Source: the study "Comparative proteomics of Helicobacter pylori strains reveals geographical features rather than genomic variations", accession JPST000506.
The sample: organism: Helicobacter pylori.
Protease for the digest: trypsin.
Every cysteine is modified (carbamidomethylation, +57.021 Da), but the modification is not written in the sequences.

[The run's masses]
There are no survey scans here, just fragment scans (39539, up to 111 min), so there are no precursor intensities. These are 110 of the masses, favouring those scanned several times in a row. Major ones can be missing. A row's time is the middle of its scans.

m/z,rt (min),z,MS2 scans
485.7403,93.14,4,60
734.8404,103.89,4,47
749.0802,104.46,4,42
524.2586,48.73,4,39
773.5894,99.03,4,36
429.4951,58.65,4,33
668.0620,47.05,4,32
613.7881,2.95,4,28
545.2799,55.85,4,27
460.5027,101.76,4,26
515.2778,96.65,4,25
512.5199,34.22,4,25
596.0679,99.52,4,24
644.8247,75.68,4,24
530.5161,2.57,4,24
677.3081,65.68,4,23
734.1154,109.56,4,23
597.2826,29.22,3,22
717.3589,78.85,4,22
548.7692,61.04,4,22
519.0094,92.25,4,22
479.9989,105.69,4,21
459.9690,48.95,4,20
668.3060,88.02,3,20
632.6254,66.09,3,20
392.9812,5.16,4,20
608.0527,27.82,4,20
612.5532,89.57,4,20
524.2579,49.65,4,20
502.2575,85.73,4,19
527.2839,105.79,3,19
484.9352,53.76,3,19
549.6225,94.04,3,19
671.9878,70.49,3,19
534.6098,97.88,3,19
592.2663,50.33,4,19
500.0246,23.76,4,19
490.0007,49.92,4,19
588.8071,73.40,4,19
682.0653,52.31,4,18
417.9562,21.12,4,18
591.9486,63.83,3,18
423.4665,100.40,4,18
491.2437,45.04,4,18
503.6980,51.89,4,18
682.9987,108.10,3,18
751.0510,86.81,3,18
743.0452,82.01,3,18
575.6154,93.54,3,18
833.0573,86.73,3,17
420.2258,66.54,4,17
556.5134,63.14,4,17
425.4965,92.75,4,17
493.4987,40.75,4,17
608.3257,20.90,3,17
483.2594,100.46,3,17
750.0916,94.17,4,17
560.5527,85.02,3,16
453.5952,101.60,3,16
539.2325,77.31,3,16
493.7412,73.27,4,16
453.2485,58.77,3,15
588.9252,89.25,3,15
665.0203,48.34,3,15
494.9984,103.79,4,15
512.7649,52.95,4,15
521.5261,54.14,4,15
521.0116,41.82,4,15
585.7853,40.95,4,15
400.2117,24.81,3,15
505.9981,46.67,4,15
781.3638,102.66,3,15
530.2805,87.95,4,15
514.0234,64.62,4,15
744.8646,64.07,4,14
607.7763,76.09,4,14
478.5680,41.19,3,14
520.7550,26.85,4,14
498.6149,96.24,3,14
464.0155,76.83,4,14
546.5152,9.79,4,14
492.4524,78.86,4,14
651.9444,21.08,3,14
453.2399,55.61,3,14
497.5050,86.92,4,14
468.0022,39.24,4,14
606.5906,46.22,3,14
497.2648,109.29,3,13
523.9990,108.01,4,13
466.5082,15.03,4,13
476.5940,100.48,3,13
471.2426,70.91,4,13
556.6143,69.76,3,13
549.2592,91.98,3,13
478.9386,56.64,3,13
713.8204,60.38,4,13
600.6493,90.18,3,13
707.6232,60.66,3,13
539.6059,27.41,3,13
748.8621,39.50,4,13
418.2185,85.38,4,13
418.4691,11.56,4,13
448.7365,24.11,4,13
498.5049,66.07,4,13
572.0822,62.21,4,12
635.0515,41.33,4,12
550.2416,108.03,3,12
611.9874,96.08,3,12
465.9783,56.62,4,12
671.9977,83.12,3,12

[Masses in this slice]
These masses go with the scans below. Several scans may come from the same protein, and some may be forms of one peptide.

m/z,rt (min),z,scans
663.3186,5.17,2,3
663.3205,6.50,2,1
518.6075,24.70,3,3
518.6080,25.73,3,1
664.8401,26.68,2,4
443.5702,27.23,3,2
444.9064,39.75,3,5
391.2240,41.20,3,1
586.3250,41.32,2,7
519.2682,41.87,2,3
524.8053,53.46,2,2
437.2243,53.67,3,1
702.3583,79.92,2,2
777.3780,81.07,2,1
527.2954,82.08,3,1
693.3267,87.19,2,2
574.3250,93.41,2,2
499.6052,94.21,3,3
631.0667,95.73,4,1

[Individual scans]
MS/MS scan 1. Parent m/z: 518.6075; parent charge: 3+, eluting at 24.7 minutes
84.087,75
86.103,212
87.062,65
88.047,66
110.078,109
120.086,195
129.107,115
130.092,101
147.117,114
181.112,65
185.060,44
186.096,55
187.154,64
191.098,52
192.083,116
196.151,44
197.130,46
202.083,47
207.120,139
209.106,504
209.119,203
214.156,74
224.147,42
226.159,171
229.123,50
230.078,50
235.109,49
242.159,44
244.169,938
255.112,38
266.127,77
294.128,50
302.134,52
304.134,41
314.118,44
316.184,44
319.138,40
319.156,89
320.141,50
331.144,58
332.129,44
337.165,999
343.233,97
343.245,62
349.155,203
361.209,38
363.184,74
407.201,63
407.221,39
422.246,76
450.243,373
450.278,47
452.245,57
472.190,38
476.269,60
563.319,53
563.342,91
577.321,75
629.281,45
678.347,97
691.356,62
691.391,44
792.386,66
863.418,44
Candidate: AHQILDNANSFVPK
Match probability: 0.99
Marked peaks:
147.117	y1
181.112	a2
191.098	b2-H2O
197.130	int(VP)
202.083	int(NS)
209.106	b2
230.078	int(DN)
235.109	int(SF)
244.169	y2
266.127	int(HQ)
319.156	b3-H2O
320.141	b3-NH3
337.165	b3
343.233	y3
422.246	a4
450.243	b4
563.319	b5
577.321	y5
678.347	b6
691.391	y6
792.386	b7
863.418	b8

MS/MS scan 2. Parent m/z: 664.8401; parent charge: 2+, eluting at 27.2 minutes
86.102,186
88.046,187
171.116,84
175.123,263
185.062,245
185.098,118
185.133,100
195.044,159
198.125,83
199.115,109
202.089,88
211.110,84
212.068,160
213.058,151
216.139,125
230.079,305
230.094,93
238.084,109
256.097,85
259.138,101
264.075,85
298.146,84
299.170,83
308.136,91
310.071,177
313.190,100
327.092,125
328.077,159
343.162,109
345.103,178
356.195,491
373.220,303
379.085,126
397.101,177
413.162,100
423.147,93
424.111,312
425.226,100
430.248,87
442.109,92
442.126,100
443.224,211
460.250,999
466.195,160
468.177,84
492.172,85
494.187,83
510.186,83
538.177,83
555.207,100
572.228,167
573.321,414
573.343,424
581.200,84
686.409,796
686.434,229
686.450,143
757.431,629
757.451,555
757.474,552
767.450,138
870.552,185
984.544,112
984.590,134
Candidate: DNDNLALISPTR
Match probability: 0.99
Marked peaks:
175.123	y1
202.089	a2
212.068	b2-H2O
213.058	b2-NH3
230.079	b2
259.138	y2-NH3
299.170	int(NLA)
327.092	b3-H2O
328.077	b3-NH3
343.162	int(DNL)
345.103	b3
356.195	y3-NH3
373.220	y3
442.126	b4-NH3
443.224	y4-NH3
460.250	y4
555.207	b5-NH3
572.228	b5
573.343	y5
686.409	y6
757.451	y7
870.552	y8
984.590	y9

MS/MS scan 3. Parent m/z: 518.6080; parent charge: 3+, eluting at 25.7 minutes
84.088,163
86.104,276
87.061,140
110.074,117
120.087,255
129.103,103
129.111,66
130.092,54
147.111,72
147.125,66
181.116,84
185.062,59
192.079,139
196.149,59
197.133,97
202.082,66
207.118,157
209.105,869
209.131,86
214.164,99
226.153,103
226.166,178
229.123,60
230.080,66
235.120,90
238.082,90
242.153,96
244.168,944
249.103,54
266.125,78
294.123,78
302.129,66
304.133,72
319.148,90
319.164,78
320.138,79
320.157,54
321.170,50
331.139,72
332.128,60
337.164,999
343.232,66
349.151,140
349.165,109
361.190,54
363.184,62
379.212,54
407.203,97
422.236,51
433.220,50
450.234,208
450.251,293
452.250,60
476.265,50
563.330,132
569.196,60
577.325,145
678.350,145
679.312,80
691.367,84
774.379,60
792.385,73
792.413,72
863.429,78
The same precursor as scan 1. Shared peaks include scan 1's b4, b5, b6, b8, y1, y2, y3 and y5.
Candidate: AHQILDNANSFVPK
Match probability: 0.99
Marked peaks:
110.074	immonium H
129.103	y1-H2O
147.111	y1
202.082	int(NS)
209.105	b2
226.153	y2-H2O
230.080	int(DN)
242.153	int(QI)
244.168	y2
266.125	int(HQ)
319.148	b3-H2O
320.138	b3-NH3
331.139	int(NSF-H2O)
337.164	b3
343.232	y3
349.151	int(NSF)
379.212	int(HQI)
433.220	b4-NH3
450.251	b4
563.330	b5
577.325	y5
678.350	b6
691.367	y6
774.379	b7-H2O
792.413	b7
863.429	b8

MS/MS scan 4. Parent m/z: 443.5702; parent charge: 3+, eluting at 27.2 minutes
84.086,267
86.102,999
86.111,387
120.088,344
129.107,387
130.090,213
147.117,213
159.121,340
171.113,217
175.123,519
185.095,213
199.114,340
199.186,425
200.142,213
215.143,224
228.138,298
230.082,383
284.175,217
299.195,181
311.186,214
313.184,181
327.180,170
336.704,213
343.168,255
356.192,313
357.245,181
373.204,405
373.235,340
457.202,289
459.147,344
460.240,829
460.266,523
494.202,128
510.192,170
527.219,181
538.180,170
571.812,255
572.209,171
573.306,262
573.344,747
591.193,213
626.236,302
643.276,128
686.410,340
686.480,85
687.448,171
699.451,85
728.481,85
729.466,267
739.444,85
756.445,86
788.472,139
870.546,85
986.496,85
The same neutral mass as scan 2, at another charge and at about the same time. Recurring here: scan 2's b2, y1, y4, y5, y6 and y8.
Candidate: DNDNLALISPTR
Match probability: 0.99
Marked peaks:
175.123	y1
230.082	b2
343.168	int(DNL)
356.192	y3-NH3
373.235	y3
457.202	int(NDNL)
459.147	b4
460.240	y4
572.209	b5
573.344	y5
626.236	b6-NH3
643.276	b6
686.410	y6
739.444	y7-H2O
870.546	y8

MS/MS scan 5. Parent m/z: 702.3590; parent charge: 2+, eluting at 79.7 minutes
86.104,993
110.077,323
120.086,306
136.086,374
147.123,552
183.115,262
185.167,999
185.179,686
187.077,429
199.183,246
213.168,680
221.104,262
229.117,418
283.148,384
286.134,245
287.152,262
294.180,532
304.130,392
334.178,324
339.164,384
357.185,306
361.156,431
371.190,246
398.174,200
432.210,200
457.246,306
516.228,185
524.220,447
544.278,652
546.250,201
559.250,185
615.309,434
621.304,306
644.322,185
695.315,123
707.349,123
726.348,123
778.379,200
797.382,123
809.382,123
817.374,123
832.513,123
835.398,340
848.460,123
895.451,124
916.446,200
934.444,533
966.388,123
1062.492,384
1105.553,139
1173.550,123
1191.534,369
Candidate: IVEGAVGYASYFK
Match probability: 0.99
Marked peaks:
185.167	a2
213.168	b2
294.180	y2
398.174	int(SYF)
457.246	y3
544.278	y4
615.309	y5
778.379	y6
817.374	y7-H2O
835.398	y7
916.446	y8-H2O
934.444	y8
1062.492	y10
1173.550	y11-H2O
1191.534	y11

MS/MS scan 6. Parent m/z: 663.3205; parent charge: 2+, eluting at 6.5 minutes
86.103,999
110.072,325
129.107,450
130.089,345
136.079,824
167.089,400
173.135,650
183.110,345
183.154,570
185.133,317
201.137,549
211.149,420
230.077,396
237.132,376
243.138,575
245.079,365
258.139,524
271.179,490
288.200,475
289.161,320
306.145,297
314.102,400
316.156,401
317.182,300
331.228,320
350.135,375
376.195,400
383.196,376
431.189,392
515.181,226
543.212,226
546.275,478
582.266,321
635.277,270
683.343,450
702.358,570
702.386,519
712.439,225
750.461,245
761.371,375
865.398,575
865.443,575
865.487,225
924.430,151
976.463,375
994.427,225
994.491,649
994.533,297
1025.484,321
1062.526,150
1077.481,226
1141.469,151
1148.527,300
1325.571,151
Candidate: LAM[Oxidation]EYGVEELR
Match probability: 0.99
Marked peaks:
185.133	b2
271.179	y2-NH3
288.200	y2
546.275	y4
702.386	y6
865.443	y7
976.463	y8-H2O
994.491	y8

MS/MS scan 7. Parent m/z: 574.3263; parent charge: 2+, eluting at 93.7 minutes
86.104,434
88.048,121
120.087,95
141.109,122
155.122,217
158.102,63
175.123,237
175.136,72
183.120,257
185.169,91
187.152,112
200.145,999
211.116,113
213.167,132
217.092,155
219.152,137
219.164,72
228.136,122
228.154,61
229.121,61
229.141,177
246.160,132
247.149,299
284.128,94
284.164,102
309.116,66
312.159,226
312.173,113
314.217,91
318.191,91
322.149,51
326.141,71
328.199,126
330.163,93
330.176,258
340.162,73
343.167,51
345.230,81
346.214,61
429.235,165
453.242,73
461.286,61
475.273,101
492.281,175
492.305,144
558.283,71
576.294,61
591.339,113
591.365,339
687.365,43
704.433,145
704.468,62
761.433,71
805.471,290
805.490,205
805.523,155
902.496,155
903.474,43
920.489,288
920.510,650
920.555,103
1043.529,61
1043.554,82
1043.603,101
Candidate: NIDTLVFVAR
Match probability: 0.99
Marked peaks:
175.123	y1
200.145	a2
211.116	b2-NH3
228.136	b2
229.121	y2-NH3
246.160	y2
312.159	int(IDT-H2O)
326.141	b3-NH3
328.199	y3-NH3
330.163	int(IDT)
343.167	b3
345.230	y3
346.214	int(VFV)
429.235	int(DTLV)
475.273	y4-NH3
492.305	y4
591.365	y5
704.433	y6
805.490	y7
902.496	b8
903.474	y8-NH3
920.510	y8

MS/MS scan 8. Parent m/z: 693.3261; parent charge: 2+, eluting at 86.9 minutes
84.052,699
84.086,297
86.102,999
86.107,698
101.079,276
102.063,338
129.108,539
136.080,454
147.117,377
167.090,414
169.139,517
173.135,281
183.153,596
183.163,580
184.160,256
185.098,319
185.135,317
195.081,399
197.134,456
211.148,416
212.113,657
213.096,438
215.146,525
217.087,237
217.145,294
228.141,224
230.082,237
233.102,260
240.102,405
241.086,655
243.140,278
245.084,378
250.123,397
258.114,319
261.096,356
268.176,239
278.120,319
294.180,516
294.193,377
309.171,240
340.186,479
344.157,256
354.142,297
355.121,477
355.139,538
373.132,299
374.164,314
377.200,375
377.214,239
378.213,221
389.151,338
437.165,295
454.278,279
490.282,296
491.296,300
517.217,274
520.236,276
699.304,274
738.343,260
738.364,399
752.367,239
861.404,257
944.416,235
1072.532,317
Candidate: QENYISIEDFK
Match probability: 0.90
Marked peaks:
147.117	y1
240.102	b2-H2O
241.086	b2-NH3
258.114	b2
294.180	y2
344.157	a3
354.142	b3-H2O
355.121	b3-NH3
517.217	b4-H2O
520.236	y4-H2O
738.364	y6

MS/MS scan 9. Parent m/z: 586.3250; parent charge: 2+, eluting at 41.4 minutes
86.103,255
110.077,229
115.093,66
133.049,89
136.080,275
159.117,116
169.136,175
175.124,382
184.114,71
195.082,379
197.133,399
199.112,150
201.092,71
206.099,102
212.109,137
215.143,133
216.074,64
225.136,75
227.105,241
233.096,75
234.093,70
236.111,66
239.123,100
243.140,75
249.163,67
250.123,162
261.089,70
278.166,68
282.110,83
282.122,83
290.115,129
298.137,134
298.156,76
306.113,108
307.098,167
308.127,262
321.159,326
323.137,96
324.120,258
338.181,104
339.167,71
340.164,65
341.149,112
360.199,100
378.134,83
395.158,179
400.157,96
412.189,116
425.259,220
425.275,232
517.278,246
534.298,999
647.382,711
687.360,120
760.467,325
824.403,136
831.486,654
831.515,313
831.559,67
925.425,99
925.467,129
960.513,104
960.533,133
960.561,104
Candidate: NPEAILPVYR
Match probability: 0.99
Marked peaks:
169.136	int(PV-CO)
175.124	y1
184.114	a2
195.082	b2-NH3
197.133	int(PV)
199.112	int(PE-CO)
201.092	int(EA)
212.109	b2
227.105	int(PE)
298.137	int(PEA)
321.159	y2-NH3
323.137	b3-H2O
324.120	b3-NH3
338.181	y2
341.149	b3
360.199	int(PVY)
395.158	b4-NH3
412.189	b4
517.278	y4-NH3
534.298	y4
647.382	y5
760.467	y6
831.515	y7
960.561	y8

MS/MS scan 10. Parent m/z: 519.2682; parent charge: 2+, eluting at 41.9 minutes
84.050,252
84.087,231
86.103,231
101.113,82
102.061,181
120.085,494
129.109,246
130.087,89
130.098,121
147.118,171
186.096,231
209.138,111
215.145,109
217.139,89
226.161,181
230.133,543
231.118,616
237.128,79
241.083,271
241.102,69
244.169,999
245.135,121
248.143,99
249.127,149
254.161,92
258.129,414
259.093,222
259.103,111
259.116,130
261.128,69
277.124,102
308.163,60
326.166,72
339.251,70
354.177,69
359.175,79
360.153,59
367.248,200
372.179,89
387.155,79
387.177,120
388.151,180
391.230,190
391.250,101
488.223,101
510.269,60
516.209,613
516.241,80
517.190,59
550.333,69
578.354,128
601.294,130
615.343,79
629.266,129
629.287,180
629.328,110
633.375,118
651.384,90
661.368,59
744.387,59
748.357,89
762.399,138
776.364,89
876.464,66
Candidate: QFEEIFPK
Match probability: 0.99
Marked peaks:
120.085	immonium F
130.087	y1-NH3
147.118	y1
226.161	y2-H2O
244.169	y2
248.143	a2
258.129	b2-H2O
259.103	b2-NH3
354.177	int(EEI-H2O)
372.179	int(EEI)
387.177	b3-H2O
388.151	b3-NH3
391.230	y3
510.269	prec-H2O 2+
516.209	b4-H2O
517.190	b4-NH3
615.343	y5-H2O
629.287	b5-H2O
633.375	y5
744.387	y6-H2O
762.399	y6
776.364	b6-H2O

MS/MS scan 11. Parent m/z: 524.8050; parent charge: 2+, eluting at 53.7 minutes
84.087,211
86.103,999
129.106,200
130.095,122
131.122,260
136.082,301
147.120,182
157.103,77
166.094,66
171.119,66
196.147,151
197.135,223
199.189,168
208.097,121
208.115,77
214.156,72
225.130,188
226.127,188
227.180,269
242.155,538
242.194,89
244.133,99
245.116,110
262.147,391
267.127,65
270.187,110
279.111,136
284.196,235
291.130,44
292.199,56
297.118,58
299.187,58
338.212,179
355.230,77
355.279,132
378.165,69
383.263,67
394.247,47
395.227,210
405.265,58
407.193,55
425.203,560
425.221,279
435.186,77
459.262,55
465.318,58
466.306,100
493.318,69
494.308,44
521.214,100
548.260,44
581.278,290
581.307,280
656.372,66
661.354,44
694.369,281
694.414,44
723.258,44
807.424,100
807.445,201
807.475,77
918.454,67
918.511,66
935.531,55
Candidate: IQLLGVYDK
Match probability: 0.99
Marked peaks:
129.106	y1-H2O
147.120	y1
214.156	a2
225.130	b2-NH3
242.155	b2
244.133	y2-H2O
245.116	y2-NH3
262.147	y2
270.187	int(LGV)
284.196	int(LLG)
338.212	b3-NH3
355.230	b3
378.165	int(VYD)
395.227	y7-H2O 2+
407.193	y3-H2O
425.203	y3
459.262	y8-H2O 2+
581.307	y5
694.369	y6
807.475	y7
918.511	y8-NH3
935.531	y8

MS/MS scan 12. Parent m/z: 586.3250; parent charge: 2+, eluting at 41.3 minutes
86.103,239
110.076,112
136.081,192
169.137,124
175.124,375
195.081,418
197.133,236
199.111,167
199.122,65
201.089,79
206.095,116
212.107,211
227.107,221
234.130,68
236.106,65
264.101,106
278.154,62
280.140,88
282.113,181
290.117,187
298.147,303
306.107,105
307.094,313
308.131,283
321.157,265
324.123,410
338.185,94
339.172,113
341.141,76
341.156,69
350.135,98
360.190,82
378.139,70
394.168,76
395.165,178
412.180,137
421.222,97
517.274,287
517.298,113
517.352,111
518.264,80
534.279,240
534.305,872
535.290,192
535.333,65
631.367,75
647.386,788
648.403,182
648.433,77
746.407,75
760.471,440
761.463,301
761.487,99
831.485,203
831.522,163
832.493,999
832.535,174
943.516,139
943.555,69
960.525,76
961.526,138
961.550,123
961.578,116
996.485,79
The same precursor as scan 9 and at about the same time. The peaks in common include that scan's b3, b4, y1, y2, y4, y5, y6 and y7.
Candidate: NPEAILPVYR
Match probability: 0.99
Marked peaks:
175.124	y1
195.081	b2-NH3
199.111	int(PE-CO)
201.089	int(EA)
212.107	b2
227.107	int(PE)
321.157	y2-NH3
324.123	b3-NH3
338.185	y2
341.141	b3
360.190	int(PVY)
394.168	b4-H2O
395.165	b4-NH3
412.180	b4
517.274	y4-NH3
534.305	y4
647.386	y5
760.471	y6
761.463	y6 isotope
761.487	y6 isotope
831.522	y7
832.535	y7 isotope
943.516	y8-NH3
960.525	y8

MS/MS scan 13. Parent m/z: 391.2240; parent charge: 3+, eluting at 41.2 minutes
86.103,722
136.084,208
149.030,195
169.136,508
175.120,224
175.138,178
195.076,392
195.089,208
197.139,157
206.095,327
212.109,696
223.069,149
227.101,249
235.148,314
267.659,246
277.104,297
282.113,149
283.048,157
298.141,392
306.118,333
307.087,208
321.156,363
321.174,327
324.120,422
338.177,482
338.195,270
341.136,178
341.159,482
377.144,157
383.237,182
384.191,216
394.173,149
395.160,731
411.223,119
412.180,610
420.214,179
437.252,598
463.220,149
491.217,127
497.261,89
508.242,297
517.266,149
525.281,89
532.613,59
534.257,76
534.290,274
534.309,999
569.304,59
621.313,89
Same neutral mass as scan 9, at another charge and at about the same time. Recurring here: that scan's b2, b4, y1, y2 and y4.
Candidate: NPEAILPVYR
Match probability: 0.99
Marked peaks:
175.120	y1
195.076	b2-NH3
212.109	b2
227.101	int(PE)
267.659	y4 2+
298.141	int(PEA)
321.156	y2-NH3
324.120	b3-NH3
338.177	y2
341.136	b3
384.191	a4
394.173	b4-H2O
395.160	b4-NH3
411.223	int(PEAI)
412.180	b4
420.214	y3-NH3
437.252	y3
508.242	b5-NH3
517.266	y4-NH3
525.281	b5
534.309	y4
621.313	b6-NH3

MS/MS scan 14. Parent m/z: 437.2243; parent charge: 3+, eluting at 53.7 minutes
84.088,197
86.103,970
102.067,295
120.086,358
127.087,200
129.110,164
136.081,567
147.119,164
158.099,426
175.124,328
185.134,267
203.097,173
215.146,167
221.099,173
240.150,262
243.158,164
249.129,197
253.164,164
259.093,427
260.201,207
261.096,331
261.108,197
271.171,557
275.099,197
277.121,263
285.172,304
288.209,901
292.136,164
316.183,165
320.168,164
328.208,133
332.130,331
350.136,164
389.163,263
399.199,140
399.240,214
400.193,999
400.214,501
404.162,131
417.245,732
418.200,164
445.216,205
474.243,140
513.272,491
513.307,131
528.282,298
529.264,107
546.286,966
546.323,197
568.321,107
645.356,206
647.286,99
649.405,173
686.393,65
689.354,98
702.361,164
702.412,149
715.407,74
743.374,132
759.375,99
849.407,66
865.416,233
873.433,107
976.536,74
Candidate: LAMEYGVEELR
Match probability: 0.99
Marked peaks:
129.110	immonium R
175.124	y1
185.134	b2
271.171	y2-NH3
288.209	y2
332.130	int(AME)
350.136	int(EYG)
399.240	y3-H2O
400.214	y3-NH3
417.245	y3
445.216	b4
528.282	y4-H2O
529.264	y4-NH3
546.286	y4
645.356	y5
647.286	b6-H2O
702.361	y6
865.416	y7

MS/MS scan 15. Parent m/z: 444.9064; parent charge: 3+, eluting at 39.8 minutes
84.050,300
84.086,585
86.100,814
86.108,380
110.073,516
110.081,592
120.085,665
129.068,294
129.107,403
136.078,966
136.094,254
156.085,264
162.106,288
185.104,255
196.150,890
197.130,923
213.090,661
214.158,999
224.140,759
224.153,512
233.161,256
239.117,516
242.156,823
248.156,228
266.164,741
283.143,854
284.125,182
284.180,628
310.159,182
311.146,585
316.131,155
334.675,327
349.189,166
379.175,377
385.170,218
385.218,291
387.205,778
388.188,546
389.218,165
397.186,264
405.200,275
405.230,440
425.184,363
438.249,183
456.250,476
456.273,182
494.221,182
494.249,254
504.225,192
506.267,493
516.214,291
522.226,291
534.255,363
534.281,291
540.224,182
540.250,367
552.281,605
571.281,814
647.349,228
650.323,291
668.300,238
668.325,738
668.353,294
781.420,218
Candidate: QIYFLPDATHK
Match probability: 0.99
Marked peaks:
110.073	immonium H
136.078	immonium Y
214.158	a2
224.140	b2-H2O
242.156	b2
266.164	y2-H2O
284.125	int(PDA)
284.180	y2
334.675	y6 2+
385.170	int(PDAT)
385.218	y3
387.205	b3-H2O
388.188	b3-NH3
405.200	b3
425.184	int(DATH)
438.249	y4-H2O
456.250	y4
522.226	int(PDATH)
534.281	b4-H2O
552.281	b4
571.281	y5
647.349	b5-H2O
650.323	y6-H2O
668.325	y6
781.420	y7

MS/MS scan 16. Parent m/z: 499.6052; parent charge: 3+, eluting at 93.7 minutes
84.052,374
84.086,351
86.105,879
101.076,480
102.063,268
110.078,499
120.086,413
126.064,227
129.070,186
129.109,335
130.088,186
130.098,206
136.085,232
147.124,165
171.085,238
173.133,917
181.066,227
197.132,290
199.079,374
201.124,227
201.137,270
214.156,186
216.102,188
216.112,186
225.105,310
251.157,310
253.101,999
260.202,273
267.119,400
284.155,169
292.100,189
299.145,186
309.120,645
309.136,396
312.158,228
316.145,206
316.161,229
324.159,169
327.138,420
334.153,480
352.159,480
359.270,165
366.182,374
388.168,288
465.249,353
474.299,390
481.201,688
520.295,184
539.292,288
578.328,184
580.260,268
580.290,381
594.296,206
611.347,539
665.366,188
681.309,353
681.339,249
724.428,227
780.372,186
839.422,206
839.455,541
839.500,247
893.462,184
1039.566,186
Candidate: ESQISLDIHDVIK
Match probability: 0.90
Marked peaks:
130.088	y1-NH3
260.202	y2
327.138	b3-H2O
359.270	y3
474.299	y4
520.295	y9 2+
611.347	y5
724.428	y6
839.455	y7
1039.566	y9

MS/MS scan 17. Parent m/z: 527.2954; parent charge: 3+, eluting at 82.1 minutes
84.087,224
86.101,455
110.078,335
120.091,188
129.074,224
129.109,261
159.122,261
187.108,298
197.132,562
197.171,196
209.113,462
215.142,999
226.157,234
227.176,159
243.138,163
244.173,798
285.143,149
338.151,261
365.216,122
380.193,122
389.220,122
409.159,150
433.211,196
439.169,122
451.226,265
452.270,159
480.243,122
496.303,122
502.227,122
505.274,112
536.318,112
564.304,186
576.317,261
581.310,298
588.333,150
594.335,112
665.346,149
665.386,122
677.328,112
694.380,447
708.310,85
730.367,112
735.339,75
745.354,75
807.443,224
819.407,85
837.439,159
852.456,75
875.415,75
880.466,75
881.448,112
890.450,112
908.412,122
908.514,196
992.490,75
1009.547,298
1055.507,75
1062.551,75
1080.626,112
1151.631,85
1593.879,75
Candidate: EISVAATTLLEHAPK
Match probability: 0.99
Marked peaks:
215.142	a2
226.157	y2-H2O
243.138	b2
244.173	y2
380.193	int(LEH)
451.226	int(LEHA)
452.270	y4
505.274	y9 2+
576.317	y11 2+
581.310	y5
694.380	y6
807.443	y7
908.514	y8
1009.547	y9
1062.551	y10-H2O
1080.626	y10
1151.631	y11

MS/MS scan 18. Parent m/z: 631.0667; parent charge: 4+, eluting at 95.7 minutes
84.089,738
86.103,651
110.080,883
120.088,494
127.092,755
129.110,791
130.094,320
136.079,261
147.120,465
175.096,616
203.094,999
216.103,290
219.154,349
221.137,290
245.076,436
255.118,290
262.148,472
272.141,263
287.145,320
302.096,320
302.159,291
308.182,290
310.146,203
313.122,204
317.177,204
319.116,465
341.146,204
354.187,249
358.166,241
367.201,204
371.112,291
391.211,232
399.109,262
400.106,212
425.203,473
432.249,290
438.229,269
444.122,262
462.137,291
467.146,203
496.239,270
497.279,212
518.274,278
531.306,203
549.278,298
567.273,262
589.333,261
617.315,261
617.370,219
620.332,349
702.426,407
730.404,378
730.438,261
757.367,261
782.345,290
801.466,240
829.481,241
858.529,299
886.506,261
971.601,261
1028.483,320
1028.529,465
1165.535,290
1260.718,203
Candidate: AMVVNGGGTDEIVLHGITHACELK
Match probability: 0.90
Marked peaks:
147.120	y1
175.096	a2
203.094	b2
302.159	b3
497.279	b5-H2O
549.278	y4
620.332	y5
757.367	y6
801.466	y14-H2O 2+
1028.529	y9
1165.535	y10

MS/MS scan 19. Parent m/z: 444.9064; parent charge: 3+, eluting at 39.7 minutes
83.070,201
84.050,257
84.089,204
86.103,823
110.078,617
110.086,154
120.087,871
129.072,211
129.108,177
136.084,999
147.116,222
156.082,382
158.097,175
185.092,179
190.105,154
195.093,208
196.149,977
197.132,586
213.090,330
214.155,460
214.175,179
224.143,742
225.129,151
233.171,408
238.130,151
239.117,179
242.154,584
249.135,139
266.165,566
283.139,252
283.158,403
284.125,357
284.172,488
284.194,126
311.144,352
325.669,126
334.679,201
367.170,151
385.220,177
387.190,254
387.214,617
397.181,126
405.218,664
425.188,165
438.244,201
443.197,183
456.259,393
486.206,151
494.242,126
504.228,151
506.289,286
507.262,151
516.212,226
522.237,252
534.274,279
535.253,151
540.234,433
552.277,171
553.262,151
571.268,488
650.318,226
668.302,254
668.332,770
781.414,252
Same precursor as scan 15 and at about the same time. Recurring here: that scan's b4, y2, y3, y4, y5, y6, y6 2+ and y7.
Candidate: QIYFLPDATHK
Match probability: 0.99
Marked peaks:
147.116	y1
214.155	a2
224.143	b2-H2O
225.129	b2-NH3
242.154	b2
266.165	y2-H2O
284.125	int(PDA)
284.172	y2
325.669	y6-H2O 2+
334.679	y6 2+
385.220	y3
387.214	b3-H2O
405.218	b3
438.244	y4-H2O
456.259	y4
522.237	int(PDATH)
534.274	b4-H2O
535.253	b4-NH3
552.277	b4
553.262	y5-H2O
571.268	y5
650.318	y6-H2O
668.332	y6
781.414	y7

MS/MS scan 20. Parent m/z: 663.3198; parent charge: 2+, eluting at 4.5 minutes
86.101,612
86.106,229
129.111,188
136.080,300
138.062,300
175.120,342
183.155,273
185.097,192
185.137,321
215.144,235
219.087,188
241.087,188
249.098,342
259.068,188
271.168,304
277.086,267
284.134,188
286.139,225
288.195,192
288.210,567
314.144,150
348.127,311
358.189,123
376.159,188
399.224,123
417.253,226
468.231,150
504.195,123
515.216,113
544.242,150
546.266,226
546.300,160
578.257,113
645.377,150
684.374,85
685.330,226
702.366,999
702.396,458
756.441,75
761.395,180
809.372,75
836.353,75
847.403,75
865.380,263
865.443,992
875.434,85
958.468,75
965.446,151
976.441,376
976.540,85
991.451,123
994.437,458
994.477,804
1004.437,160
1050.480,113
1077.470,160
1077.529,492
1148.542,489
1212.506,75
Same precursor as scan 6, but 2 min earlier. Shared peaks include scan 6's b2, y7 and y8.
Candidate: LAM[Oxidation]EYGVEELR
Match probability: 0.99
Marked peaks:
86.101	a1
175.120	y1
185.137	b2
271.168	y2-NH3
286.139	int(GVE)
288.210	y2
314.144	b3-H2O
348.127	int(AM[Oxidation]E)
399.224	y3-H2O
417.253	y3
546.300	y4
645.377	y5
684.374	y6-H2O
685.330	y6-NH3
702.366	y6
847.403	y7-H2O
865.443	y7
976.441	y8-H2O
994.477	y8
1077.529	y9-CH4SO

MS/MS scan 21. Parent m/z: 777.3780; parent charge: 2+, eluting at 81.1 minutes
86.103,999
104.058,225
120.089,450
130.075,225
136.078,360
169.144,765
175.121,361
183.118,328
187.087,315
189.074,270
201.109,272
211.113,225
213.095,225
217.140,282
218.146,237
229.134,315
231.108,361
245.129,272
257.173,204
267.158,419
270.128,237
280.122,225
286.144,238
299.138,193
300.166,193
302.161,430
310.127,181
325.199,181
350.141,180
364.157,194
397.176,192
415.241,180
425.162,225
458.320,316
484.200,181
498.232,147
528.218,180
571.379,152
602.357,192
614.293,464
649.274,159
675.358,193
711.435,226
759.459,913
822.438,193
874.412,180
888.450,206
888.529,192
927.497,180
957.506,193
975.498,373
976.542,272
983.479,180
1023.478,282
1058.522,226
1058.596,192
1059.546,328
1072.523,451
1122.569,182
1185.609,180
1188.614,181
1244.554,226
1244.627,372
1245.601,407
Candidate: LMGEM[Oxidation]SEGMILAVR selected as M+1
Match probability: 0.99
Marked peaks:
175.121	y1
217.140	a2
245.129	b2
302.161	b3
415.241	int(GMIL)
458.320	y4
571.379	y5
759.459	y7
888.529	y8
957.506	y9-H2O
975.498	y9
1122.569	y10
1244.627	y12-CH4SO

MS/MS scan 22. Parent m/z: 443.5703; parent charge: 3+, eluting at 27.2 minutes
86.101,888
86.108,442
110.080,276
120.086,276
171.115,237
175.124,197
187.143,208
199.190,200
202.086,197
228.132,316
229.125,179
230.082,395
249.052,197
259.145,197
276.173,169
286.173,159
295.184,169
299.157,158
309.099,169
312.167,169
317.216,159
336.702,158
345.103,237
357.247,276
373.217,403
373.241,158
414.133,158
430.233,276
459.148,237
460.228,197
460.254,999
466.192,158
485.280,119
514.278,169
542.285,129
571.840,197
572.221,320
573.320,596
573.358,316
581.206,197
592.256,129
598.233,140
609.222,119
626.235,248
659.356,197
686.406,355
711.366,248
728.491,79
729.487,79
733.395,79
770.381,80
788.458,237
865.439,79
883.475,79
The same precursor as scan 4 and at about the same time. The peaks in common include that scan's b2, b4, b5, y1 and y6.
Candidate: DNDNLALISPTR
Match probability: 0.99
Marked peaks:
175.124	y1
202.086	a2
230.082	b2
259.145	y2-NH3
276.173	y2
345.103	b3
373.217	y3
459.148	b4
460.254	y4
572.221	b5
573.320	y5
626.235	b6-NH3
686.406	y6

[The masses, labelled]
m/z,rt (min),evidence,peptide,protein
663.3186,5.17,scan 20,LAM[Oxidation]EYGVEELR,a variant or close relative of metG
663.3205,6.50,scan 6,LAM[Oxidation]EYGVEELR,a variant or close relative of metG
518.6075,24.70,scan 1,AHQILDNANSFVPK,a variant or close relative of metG
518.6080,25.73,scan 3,AHQILDNANSFVPK,a variant or close relative of metG
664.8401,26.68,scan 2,DNDNLALISPTR,a variant or close relative of metG
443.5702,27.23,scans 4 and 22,DNDNLALISPTR,a variant or close relative of metG
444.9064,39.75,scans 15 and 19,QIYFLPDATHK,HAD-IA family hydrolase (A0ABD7CCS7)
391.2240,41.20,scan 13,NPEAILPVYR,metG
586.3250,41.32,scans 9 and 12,NPEAILPVYR,metG
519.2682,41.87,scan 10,QFEEIFPK,HAD-IA family hydrolase (A0ABD7CCS7)
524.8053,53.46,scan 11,IQLLGVYDK,trpD
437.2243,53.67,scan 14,LAMEYGVEELR,a variant or close relative of metG
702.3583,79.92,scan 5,IVEGAVGYASYFK,HAD-IA family hydrolase (A0ABD7CCS7)
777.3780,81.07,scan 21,LMGEM[Oxidation]SEGMILAVR selected as M+1,metG
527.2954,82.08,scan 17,EISVAATTLLEHAPK,trpD
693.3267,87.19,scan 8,QENYISIEDFK,a variant or close relative of metG
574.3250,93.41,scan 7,NIDTLVFVAR,HAD-IA family hydrolase (A0ABD7CCS7)
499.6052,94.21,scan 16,ESQISLDIHDVIK,HAD-IA family hydrolase (A0ABD7CCS7)
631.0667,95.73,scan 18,AMVVNGGGTDEIVLHGITHACELK,a variant or close relative of trpD

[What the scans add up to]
- Scans 1, 2, 3, 4, 6, 8, 9, 12, 13, 14, 20, 21 and 22: 6 peptides of Methionine--tRNA ligase (metG, P56127) or of its close relatives.
- Scans 5, 7, 10, 15, 16 and 19: 5 peptides of HAD-IA family hydrolase (HGK51_02910, A0ABD7CCS7). These scans cover residues 206-213, 275-284, 482-507 and 526-536 of its 592 residues.
- Scans 11, 17 and 18: 3 peptides of Anthranilate phosphoribosyltransferase (trpD, P56737) or of its close relatives.